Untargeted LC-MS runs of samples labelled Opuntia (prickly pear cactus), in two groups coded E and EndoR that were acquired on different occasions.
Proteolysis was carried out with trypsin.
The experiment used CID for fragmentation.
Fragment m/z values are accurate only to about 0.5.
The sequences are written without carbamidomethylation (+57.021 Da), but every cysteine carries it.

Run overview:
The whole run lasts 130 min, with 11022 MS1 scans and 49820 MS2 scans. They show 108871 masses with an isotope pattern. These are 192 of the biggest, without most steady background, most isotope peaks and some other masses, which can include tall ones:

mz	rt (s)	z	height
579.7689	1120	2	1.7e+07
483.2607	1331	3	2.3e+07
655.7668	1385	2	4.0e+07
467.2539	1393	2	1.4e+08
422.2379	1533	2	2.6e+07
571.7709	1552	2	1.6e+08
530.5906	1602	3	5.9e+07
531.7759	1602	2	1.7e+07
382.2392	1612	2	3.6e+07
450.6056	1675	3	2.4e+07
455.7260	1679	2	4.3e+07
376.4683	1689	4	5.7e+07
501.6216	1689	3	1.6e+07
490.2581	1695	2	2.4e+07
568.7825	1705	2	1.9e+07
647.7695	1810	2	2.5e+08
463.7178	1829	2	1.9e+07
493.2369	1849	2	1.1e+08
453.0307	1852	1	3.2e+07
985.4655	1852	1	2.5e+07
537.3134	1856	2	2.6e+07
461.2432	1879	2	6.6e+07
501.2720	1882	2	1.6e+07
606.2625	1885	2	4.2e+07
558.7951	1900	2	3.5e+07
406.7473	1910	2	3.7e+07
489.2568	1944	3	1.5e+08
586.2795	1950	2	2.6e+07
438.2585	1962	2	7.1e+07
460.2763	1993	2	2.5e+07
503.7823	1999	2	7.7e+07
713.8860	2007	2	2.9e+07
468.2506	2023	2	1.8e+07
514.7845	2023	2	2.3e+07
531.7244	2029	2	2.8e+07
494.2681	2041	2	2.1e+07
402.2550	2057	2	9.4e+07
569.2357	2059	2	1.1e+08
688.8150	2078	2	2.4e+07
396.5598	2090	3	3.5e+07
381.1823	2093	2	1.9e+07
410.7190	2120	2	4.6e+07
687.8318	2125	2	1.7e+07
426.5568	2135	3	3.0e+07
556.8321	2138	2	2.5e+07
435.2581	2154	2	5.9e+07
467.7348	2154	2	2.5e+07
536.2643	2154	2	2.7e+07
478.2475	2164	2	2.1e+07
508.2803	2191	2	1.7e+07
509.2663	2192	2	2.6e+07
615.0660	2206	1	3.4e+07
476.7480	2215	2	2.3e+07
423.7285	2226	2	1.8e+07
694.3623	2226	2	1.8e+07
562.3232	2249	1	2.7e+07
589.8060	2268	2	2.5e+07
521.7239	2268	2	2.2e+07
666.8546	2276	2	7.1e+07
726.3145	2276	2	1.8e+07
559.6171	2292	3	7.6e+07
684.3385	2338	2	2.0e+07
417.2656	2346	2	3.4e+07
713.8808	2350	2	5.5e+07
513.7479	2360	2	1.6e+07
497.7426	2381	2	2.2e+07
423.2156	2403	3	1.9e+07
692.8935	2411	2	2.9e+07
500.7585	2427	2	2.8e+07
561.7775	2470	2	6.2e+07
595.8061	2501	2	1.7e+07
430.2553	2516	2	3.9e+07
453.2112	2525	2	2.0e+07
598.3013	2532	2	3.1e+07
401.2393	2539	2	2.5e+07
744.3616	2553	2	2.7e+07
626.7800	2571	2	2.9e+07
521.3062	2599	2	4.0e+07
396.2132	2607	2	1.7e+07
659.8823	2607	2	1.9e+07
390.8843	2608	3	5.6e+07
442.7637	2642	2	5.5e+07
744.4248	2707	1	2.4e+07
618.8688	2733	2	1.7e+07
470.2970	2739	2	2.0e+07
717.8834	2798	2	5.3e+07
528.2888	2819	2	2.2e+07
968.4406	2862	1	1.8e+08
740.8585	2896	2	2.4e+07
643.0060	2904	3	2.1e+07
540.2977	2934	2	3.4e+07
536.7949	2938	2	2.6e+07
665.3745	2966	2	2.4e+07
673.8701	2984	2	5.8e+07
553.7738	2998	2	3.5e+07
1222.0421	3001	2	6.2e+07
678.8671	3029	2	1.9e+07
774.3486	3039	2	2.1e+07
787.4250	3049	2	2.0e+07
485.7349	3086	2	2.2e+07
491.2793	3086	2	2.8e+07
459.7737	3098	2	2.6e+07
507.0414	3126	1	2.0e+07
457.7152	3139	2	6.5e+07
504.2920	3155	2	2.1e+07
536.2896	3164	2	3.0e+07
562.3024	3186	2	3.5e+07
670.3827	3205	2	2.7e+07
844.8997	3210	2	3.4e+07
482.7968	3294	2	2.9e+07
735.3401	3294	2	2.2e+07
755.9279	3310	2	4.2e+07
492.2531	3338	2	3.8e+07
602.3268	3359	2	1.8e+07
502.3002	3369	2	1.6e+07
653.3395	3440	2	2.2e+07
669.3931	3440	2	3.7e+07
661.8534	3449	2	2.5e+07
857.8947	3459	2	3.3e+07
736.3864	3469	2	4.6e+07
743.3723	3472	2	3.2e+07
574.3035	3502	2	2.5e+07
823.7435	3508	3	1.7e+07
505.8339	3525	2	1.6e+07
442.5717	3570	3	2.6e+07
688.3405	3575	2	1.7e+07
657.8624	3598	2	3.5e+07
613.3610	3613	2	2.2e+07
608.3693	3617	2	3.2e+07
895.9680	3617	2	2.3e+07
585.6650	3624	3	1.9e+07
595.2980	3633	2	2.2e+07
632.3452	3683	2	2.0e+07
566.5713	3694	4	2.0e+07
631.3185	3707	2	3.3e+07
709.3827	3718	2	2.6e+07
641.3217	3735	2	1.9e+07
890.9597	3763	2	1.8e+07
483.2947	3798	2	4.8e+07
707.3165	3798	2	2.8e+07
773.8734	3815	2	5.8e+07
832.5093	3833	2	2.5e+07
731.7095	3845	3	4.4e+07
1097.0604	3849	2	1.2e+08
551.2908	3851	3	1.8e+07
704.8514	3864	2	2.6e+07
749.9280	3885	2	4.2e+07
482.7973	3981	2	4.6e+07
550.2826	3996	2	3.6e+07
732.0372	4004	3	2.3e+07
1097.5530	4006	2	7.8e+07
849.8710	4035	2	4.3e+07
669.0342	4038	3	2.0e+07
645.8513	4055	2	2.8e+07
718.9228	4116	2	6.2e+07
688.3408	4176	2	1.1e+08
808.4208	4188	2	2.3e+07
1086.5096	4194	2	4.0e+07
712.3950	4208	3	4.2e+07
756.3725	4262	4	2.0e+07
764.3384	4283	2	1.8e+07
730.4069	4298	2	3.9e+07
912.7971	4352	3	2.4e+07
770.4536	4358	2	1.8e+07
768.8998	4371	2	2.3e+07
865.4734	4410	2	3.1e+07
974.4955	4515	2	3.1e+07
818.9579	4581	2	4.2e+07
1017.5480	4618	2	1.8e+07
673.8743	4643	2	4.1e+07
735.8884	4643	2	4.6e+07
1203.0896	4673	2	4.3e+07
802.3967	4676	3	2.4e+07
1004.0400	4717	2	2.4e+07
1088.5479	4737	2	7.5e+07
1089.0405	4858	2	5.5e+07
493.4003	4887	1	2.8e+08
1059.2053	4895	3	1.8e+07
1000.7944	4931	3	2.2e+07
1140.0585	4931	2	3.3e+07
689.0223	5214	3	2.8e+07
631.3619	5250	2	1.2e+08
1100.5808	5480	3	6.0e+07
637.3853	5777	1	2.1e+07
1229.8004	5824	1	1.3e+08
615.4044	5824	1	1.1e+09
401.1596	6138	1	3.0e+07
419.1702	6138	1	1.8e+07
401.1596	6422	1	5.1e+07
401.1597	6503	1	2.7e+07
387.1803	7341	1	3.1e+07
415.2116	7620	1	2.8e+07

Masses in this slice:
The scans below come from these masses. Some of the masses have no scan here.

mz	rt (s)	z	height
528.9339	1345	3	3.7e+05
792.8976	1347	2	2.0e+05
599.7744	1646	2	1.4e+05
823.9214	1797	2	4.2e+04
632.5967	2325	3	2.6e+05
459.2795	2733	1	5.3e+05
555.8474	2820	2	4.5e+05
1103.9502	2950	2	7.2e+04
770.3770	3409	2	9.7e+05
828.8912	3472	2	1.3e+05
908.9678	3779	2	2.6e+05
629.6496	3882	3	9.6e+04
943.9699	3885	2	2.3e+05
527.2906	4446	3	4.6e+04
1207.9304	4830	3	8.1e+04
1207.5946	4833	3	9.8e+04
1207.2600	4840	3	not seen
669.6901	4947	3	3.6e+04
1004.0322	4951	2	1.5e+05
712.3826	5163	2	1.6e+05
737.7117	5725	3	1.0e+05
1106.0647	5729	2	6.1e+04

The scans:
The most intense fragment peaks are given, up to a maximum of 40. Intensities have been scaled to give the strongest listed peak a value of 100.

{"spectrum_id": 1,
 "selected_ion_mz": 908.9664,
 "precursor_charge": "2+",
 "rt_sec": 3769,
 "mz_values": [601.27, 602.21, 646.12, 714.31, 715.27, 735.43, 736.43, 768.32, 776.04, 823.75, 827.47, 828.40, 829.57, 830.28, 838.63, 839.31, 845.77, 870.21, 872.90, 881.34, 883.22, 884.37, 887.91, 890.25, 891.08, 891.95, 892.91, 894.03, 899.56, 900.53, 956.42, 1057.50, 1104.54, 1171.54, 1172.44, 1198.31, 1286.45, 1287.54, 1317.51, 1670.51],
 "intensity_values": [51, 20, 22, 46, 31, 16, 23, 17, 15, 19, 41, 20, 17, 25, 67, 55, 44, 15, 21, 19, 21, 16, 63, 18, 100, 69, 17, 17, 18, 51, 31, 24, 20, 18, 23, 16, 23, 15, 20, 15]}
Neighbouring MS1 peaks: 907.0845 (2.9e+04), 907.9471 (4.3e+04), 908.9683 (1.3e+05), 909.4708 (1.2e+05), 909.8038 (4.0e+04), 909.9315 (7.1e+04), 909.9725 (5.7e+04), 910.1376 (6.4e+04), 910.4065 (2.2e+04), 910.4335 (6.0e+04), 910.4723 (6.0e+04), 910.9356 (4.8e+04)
Proposed sequence: ASSGDLDNTEIINQVLK
Chance of being right: 0.99
Peak assignments: y5 = 601.27; y6 = 714.31; y7 = 827.47; y8 = 956.42; y9 = 1057.50; y10 = 1171.54; y11 = 1286.45; y15^2 = 830.28; b7 = 646.12; y5+i = 602.21; y7+i = 828.40; y11+i = 1287.54

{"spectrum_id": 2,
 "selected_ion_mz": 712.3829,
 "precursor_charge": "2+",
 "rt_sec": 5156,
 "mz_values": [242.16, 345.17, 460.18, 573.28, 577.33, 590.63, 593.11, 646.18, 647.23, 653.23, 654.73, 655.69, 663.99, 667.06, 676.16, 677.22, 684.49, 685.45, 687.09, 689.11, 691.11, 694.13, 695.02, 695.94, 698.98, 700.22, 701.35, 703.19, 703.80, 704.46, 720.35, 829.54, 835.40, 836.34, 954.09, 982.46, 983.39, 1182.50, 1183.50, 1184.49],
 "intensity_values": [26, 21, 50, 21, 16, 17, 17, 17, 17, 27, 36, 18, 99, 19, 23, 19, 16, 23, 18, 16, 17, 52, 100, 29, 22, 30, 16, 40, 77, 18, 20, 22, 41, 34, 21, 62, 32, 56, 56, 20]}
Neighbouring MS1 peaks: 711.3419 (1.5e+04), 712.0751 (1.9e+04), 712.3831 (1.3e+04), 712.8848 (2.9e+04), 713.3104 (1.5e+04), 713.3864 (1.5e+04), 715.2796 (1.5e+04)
Proposed sequence: LQSLFDFIDIGR
Chance of being right: 0.99
Peak assignments: y3 = 345.17; y4 = 460.18; y5 = 573.28; y6 = 720.35; y7 = 835.40; y8 = 982.46; y10 = 1182.50; b2 = 242.16; parent-H2O^2 = 703.80; y8+i = 983.39

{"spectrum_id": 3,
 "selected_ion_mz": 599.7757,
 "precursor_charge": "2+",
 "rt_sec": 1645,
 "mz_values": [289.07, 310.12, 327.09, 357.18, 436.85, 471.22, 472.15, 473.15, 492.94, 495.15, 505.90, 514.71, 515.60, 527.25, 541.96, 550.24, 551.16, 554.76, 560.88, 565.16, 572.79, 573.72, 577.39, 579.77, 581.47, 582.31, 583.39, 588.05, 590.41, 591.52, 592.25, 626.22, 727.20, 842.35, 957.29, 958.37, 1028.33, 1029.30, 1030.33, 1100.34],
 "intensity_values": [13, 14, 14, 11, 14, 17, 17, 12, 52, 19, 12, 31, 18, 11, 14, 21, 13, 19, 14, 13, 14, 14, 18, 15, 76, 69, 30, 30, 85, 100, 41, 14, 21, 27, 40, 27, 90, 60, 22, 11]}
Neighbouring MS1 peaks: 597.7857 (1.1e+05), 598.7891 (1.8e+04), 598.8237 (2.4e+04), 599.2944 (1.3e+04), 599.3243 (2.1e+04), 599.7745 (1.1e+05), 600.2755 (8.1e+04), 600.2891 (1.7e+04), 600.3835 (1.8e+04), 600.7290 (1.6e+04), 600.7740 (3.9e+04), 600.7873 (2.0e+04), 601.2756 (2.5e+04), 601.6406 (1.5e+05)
Proposed sequence: VAADDTMNAYK
Chance of being right: 0.99
Peak assignments: y2 = 310.12; y4 = 495.15; y5 = 626.22; y6 = 727.20; y7 = 842.35; y8 = 957.29; y9 = 1028.33; y9^2 = 514.71; y10^2 = 550.24; b4 = 357.18; b5 = 472.15; parent-H2O^2 = 590.41; parent-NH3^2 = 591.52; y8+i = 958.37; y9+i = 1029.30

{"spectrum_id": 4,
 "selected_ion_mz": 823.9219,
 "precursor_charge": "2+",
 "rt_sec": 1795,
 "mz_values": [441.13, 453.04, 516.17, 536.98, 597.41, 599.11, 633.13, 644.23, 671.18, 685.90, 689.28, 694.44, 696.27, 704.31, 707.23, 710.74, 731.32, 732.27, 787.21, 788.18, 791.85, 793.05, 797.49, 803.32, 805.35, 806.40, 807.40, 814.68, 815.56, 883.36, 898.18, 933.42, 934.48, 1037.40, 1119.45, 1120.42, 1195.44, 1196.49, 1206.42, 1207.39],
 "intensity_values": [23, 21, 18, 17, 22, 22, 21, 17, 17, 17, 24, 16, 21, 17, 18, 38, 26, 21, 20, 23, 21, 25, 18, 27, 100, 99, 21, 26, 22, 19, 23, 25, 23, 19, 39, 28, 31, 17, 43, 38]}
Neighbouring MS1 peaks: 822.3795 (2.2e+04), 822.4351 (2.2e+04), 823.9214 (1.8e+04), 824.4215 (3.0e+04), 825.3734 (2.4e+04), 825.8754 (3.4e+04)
Proposed sequence: AGGAALSGETTSQANAIK
Chance of being right: 0.99
Peak assignments: y5 = 516.17; y6 = 644.23; y7 = 731.32; y9 = 933.42; y11 = 1119.45; y12 = 1206.42; b6 = 441.13; b9-H2O = 696.27; parent-H2O^2 = 814.68; y11+i = 1120.42; y12+i = 1207.39

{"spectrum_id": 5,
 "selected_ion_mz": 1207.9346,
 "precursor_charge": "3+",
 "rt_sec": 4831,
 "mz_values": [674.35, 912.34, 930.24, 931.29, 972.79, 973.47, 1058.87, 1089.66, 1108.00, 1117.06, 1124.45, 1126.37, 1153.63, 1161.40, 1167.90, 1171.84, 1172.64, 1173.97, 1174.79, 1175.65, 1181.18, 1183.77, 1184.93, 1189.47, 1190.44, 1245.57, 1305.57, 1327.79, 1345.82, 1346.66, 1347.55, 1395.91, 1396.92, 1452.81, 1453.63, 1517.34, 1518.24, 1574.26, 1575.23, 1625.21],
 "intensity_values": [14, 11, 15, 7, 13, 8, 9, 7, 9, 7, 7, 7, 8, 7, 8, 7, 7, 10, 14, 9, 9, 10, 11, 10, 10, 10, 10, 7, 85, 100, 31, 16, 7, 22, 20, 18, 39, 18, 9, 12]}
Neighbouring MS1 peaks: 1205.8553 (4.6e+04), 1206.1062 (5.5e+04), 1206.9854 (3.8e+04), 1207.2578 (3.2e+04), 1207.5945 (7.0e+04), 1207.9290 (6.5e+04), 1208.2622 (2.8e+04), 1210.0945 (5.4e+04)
Proposed sequence: DSVATLEDVPFVDNDVTLDKVPPVGQSLYDESR via the M+2 peak
Chance of being right: 0.85
Alternative assignments: something else, 0.15
Peak assignments: y10 = 1153.63; y12^2 = 674.35; y21^2 = 1173.97; y24^2 = 1345.82; y26^2 = 1452.81; y27^2 = 1517.34; y28^2 = 1574.26; b9 = 930.24; b9-H2O = 912.34; a12 = 1245.57; y20-NH3^2 or y20-H2O^2 = 1108.00; b9+i = 931.29

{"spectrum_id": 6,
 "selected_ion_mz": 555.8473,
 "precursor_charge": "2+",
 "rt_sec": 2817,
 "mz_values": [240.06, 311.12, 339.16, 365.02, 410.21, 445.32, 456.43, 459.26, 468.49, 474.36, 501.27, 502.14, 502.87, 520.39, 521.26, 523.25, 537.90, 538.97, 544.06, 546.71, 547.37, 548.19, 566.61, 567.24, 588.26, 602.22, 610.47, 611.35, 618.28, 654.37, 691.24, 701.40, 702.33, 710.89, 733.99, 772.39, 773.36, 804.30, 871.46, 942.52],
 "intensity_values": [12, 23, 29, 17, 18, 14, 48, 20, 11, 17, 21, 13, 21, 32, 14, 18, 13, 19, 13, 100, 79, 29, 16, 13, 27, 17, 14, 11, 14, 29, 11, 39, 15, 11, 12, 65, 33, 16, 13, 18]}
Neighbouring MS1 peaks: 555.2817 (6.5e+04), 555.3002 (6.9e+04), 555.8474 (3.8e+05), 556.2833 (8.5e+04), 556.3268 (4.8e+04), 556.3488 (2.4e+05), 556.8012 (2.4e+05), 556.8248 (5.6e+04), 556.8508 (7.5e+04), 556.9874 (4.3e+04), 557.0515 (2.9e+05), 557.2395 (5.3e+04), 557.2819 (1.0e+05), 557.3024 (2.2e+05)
Proposed sequence: APAVAISAALVK
Chance of being right: 0.99
Peak assignments: y5 = 501.27; y6 = 588.26; y7 = 701.40; y8 = 772.39; y9 = 871.46; y10 = 942.52; y11^2 = 520.39; b3 = 240.06; b4 = 339.16; b5 = 410.21; b6 = 523.25; a4 = 311.12; parent-H2O^2 = 546.71; y7+i = 702.33; y8+i = 773.36

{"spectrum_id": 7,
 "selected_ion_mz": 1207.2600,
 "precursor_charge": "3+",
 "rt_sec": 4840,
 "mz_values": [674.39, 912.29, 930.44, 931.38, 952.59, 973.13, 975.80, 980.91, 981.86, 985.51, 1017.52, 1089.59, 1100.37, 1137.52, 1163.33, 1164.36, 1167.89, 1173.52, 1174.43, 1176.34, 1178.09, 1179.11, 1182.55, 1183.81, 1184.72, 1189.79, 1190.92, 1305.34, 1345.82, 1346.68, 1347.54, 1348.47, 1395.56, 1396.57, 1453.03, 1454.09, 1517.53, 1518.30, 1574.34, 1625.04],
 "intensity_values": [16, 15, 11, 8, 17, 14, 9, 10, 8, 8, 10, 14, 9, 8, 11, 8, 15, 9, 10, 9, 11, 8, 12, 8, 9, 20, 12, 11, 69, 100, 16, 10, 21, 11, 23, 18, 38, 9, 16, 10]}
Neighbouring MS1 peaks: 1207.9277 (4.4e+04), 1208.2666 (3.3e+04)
Proposed sequence: DSVATLEDVPFVDNDVTLDKVPPVGQSLYDESR
Chance of being right: 0.90
Peak assignments: y12^2 = 674.39; y17^2 = 952.59; y24^2 = 1345.82; y25^2 = 1395.56; y26^2 = 1453.03; y27^2 = 1517.53; b9 = 930.44; b11 = 1174.43; b21^2 = 1137.52; b9-H2O = 912.29

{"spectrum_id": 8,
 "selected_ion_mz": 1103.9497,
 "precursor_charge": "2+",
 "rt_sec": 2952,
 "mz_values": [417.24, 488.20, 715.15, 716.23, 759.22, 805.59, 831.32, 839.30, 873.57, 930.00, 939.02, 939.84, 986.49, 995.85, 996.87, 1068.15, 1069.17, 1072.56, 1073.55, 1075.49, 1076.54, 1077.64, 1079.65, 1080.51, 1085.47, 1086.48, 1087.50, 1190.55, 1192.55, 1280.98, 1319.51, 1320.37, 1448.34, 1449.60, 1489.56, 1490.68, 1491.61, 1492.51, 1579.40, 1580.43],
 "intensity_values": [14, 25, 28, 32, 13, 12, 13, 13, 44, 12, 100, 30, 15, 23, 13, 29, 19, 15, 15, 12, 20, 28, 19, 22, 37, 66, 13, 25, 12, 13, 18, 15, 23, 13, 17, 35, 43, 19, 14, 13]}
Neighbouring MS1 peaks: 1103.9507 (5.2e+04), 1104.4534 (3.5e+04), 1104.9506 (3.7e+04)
Proposed sequence: SENPEAMEEDDEDEVAEIR
Chance of being right: 0.99
Peak assignments: y3 = 417.24; y4 = 488.20; y6 = 716.23; y7 = 831.32; y9 = 1075.49; y10 = 1190.55; y11 = 1319.51; y12 = 1448.34; y13 = 1579.40; y16^2 = 939.02; y17^2 = 995.85; b7 = 759.22; b13 = 1491.61; y16-H2O^2 = 930.00; y11+i = 1320.37; b13+i = 1492.51; y13+i = 1580.43

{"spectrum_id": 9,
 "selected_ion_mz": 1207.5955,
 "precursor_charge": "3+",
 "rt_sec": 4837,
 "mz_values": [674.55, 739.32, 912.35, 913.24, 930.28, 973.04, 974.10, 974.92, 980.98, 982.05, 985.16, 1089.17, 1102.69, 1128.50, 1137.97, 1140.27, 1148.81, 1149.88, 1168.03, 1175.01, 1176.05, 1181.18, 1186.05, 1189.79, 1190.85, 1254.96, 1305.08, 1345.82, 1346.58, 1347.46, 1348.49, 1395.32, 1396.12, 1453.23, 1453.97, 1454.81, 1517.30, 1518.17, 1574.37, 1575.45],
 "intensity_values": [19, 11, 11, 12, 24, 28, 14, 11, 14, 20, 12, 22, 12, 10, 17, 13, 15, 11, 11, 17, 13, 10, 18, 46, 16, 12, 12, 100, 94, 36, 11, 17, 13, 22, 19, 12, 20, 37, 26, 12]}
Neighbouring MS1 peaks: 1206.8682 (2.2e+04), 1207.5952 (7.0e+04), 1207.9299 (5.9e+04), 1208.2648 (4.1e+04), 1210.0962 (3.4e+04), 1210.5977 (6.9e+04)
Proposed sequence: DSVATLEDVPFVDNDVTLDKVPPVGQSLYDESR via the M+1 peak
Chance of being right: 0.60
Alternative assignments: something else, 0.40
Peak assignments: y24^2 = 1345.82; y25^2 = 1395.32; y27^2 = 1517.30; b9 = 930.28; b22^2 = 1186.05; b9-H2O = 912.35

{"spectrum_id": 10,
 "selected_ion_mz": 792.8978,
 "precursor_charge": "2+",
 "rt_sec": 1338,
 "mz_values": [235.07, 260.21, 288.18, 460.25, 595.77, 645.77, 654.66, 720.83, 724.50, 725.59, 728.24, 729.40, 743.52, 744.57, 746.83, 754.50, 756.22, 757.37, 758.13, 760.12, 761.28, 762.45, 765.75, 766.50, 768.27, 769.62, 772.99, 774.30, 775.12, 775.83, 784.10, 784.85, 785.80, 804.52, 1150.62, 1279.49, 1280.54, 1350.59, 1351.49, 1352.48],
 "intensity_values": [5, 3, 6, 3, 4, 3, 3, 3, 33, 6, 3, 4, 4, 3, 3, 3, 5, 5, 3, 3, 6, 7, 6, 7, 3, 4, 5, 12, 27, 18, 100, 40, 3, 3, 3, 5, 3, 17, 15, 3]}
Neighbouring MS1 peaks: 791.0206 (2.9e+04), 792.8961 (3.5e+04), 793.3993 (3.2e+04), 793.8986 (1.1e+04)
Proposed sequence: HPAESTSATNETVLK
Chance of being right: 0.99
Peak assignments: y2 = 260.21; y4 = 460.25; y7 = 804.52; y11 = 1150.62; y12 = 1279.49; y13 = 1350.59; y14^2 = 724.50; b2 = 235.07; b3-H2O = 288.18; parent-H2O^2 = 784.10; parent-NH3^2 = 784.85; y12+i = 1280.54; y13+i = 1351.49

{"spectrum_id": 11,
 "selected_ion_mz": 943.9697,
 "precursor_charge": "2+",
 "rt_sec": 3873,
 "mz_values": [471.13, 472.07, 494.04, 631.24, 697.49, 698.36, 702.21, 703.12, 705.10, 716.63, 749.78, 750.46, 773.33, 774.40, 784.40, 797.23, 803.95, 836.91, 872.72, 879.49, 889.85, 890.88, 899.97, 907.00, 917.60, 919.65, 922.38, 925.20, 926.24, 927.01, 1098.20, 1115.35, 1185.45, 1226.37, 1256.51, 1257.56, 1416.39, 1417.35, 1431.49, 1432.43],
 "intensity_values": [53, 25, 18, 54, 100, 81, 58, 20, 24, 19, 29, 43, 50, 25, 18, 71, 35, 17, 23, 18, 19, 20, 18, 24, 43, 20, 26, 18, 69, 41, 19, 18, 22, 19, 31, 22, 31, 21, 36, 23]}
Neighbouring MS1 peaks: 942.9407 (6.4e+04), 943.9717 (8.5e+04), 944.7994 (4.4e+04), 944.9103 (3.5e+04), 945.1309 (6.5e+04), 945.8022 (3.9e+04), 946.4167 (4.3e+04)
Proposed sequence: ELVDDLAMQVAACPQVK
Chance of being right: 0.90
Peak assignments: y4 = 471.13; y5 = 631.24; y6 = 702.21; y7 = 773.33; y16^2 = 879.49; b11 = 1185.45; b12 = 1256.51; b13 = 1416.39; y6+i = 703.12; y7+i = 774.40; b12+i = 1257.56; b13+i = 1417.35

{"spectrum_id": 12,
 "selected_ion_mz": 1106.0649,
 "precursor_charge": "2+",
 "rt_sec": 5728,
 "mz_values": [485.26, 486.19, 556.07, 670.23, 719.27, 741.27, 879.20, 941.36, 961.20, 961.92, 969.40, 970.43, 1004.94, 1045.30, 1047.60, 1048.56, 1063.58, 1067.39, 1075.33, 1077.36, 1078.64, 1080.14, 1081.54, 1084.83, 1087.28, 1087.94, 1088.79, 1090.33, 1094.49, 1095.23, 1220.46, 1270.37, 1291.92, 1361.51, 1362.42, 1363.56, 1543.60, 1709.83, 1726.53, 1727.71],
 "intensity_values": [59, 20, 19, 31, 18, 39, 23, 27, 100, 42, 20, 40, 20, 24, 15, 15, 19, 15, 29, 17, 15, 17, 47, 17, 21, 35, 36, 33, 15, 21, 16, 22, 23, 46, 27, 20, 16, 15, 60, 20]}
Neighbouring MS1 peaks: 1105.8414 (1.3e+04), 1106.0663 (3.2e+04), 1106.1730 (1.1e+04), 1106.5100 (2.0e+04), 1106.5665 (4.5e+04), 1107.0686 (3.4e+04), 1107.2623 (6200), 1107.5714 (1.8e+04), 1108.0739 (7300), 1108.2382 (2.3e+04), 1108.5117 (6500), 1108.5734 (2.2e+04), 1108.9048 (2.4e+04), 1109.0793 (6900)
Proposed sequence: AIGFIDMMIDYSIANAPLQK
Chance of being right: 0.90
Peak assignments: y4 = 485.26; y5 = 556.07; y6 = 670.23; y7 = 741.27; y9 = 941.36; y15 = 1709.83; b8 = 879.20; b11 = 1270.37; b16 = 1726.53; y10-NH3 = 1087.28; y18-H2O^2 = 1004.94; y4+i = 486.19; b16+i = 1727.71

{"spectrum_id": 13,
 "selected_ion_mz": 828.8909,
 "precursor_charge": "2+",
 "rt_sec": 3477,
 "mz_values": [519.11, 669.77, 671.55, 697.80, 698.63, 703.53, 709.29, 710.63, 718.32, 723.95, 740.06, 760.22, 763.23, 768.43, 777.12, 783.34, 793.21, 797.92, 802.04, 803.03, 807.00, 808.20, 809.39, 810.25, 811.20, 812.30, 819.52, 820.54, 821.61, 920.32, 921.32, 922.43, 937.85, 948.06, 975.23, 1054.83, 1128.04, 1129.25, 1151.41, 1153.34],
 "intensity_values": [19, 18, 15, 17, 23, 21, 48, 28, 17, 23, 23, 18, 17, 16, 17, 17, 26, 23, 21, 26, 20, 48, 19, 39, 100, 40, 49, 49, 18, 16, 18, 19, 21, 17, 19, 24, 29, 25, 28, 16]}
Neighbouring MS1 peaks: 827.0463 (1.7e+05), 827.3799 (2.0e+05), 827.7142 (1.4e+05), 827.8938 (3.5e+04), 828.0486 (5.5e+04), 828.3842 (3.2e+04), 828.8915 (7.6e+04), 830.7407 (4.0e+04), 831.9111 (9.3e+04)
Proposed sequence: FDATAN[Deamidated]DIVGGSFDVK
Chance of being right: 0.70
Alternative assignments: something else, 0.30
Peak assignments: y7 = 709.29; y8 = 808.20; y9 = 921.32; y11 = 1151.41; y14^2 = 697.80; parent-H2O^2 = 819.52; y8+i = 809.39

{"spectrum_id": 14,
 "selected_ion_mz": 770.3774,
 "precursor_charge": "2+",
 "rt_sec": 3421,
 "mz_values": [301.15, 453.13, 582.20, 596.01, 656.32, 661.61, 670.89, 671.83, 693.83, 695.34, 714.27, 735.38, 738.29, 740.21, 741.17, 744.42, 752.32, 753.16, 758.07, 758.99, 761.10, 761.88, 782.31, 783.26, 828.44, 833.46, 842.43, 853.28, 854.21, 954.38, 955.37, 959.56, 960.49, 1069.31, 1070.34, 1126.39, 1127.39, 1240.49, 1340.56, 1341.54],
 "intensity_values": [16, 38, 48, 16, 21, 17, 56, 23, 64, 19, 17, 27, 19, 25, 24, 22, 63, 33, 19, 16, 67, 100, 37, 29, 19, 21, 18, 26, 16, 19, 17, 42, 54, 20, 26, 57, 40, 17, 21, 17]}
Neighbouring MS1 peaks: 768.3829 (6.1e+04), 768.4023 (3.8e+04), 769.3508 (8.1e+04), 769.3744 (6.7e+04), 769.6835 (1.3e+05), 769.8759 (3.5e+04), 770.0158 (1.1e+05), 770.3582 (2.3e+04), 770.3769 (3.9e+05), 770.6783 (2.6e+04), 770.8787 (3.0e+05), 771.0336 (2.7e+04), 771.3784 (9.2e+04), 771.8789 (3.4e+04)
Proposed sequence: AQTLGDTASLEFMR
Chance of being right: 0.99
Peak assignments: y3 = 453.13; y4 = 582.20; y5 = 695.34; y6 = 782.31; y7 = 853.28; y8 = 954.38; y10 = 1126.39; y12 = 1340.56; y12^2 = 670.89; b3 = 301.15; b8-H2O = 740.21; b11-NH3 = 1070.34; y9 or b11-H2O = 1069.31; parent-H2O^2 = 761.10; y7+i = 854.21; y10+i = 1127.39; y12+i = 1341.54

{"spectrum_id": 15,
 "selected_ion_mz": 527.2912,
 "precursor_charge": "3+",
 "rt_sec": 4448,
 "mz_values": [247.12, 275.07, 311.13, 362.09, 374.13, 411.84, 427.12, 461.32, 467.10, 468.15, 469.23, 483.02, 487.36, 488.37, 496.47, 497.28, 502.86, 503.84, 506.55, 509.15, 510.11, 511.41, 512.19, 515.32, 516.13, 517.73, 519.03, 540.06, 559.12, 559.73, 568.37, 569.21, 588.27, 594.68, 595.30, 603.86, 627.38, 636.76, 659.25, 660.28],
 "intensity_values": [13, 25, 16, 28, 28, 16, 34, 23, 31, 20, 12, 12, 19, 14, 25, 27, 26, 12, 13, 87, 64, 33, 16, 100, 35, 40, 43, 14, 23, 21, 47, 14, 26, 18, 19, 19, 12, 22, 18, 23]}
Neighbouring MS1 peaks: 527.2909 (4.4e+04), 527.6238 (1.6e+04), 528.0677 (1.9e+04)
Proposed sequence: ESEVLSLYATIINK
Chance of being right: 0.99
Peak assignments: y3 = 374.13; y4 = 487.36; y5 = 588.27; y6 = 659.25; y7^2 = 411.84; y10^2 = 568.37; b8^2 = 461.32; b11^2 = 603.86; b12^2 = 660.28; b4-H2O = 427.12

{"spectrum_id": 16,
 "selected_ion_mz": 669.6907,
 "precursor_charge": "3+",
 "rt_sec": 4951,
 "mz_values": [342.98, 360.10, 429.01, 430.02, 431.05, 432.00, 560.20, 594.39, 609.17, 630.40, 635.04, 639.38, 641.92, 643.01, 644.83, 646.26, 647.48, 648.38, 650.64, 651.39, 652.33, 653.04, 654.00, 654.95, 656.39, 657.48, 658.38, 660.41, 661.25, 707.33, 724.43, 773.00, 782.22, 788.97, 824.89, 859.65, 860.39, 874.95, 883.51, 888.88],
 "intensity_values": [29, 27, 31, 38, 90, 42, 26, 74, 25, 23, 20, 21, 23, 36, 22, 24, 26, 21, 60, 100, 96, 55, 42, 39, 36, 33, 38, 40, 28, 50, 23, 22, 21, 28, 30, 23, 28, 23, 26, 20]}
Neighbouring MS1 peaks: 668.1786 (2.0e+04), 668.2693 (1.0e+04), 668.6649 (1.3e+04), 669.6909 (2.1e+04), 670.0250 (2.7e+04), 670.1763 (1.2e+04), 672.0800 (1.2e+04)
Proposed sequence: LQYTSAPDVLVLFEAANR
Chance of being right: 0.90
Peak assignments: y3 = 360.10; y4 = 431.05; y5 = 560.20; y6 = 707.33; y16^2 = 883.51; b11^2 = 594.39; b12^2 = 650.64; b13^2 = 724.43; b14^2 = 788.97; b15^2 = 824.89; b16^2 = 860.39; b6-H2O = 646.26; b12-H2O^2 = 641.92

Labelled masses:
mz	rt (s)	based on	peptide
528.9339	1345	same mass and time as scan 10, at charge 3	HPAESTSATNETVLK
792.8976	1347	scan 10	HPAESTSATNETVLK
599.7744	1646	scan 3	VAADDTMNAYK
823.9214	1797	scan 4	AGGAALSGETTSQANAIK
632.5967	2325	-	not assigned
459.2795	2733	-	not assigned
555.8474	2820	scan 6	APAVAISAALVK
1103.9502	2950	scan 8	SENPEAMEEDDEDEVAEIR
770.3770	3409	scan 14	AQTLGDTASLEFMR
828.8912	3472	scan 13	FDATAN[Deamidated]DIVGGSFDVK (uncertain)
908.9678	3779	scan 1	ASSGDLDNTEIINQVLK
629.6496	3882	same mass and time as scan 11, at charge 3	ELVDDLAMQVAACPQVK
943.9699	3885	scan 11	ELVDDLAMQVAACPQVK
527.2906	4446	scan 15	ESEVLSLYATIINK
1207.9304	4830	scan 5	DSVATLEDVPFVDNDVTLDKVPPVGQSLYDESR via the M+2 peak
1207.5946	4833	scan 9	DSVATLEDVPFVDNDVTLDKVPPVGQSLYDESR via the M+1 peak (uncertain)
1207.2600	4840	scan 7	DSVATLEDVPFVDNDVTLDKVPPVGQSLYDESR
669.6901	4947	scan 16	LQYTSAPDVLVLFEAANR
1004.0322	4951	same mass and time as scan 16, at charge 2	LQYTSAPDVLVLFEAANR
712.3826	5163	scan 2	LQSLFDFIDIGR
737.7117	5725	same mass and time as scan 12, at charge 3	AIGFIDMMIDYSIANAPLQK
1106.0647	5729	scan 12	AIGFIDMMIDYSIANAPLQK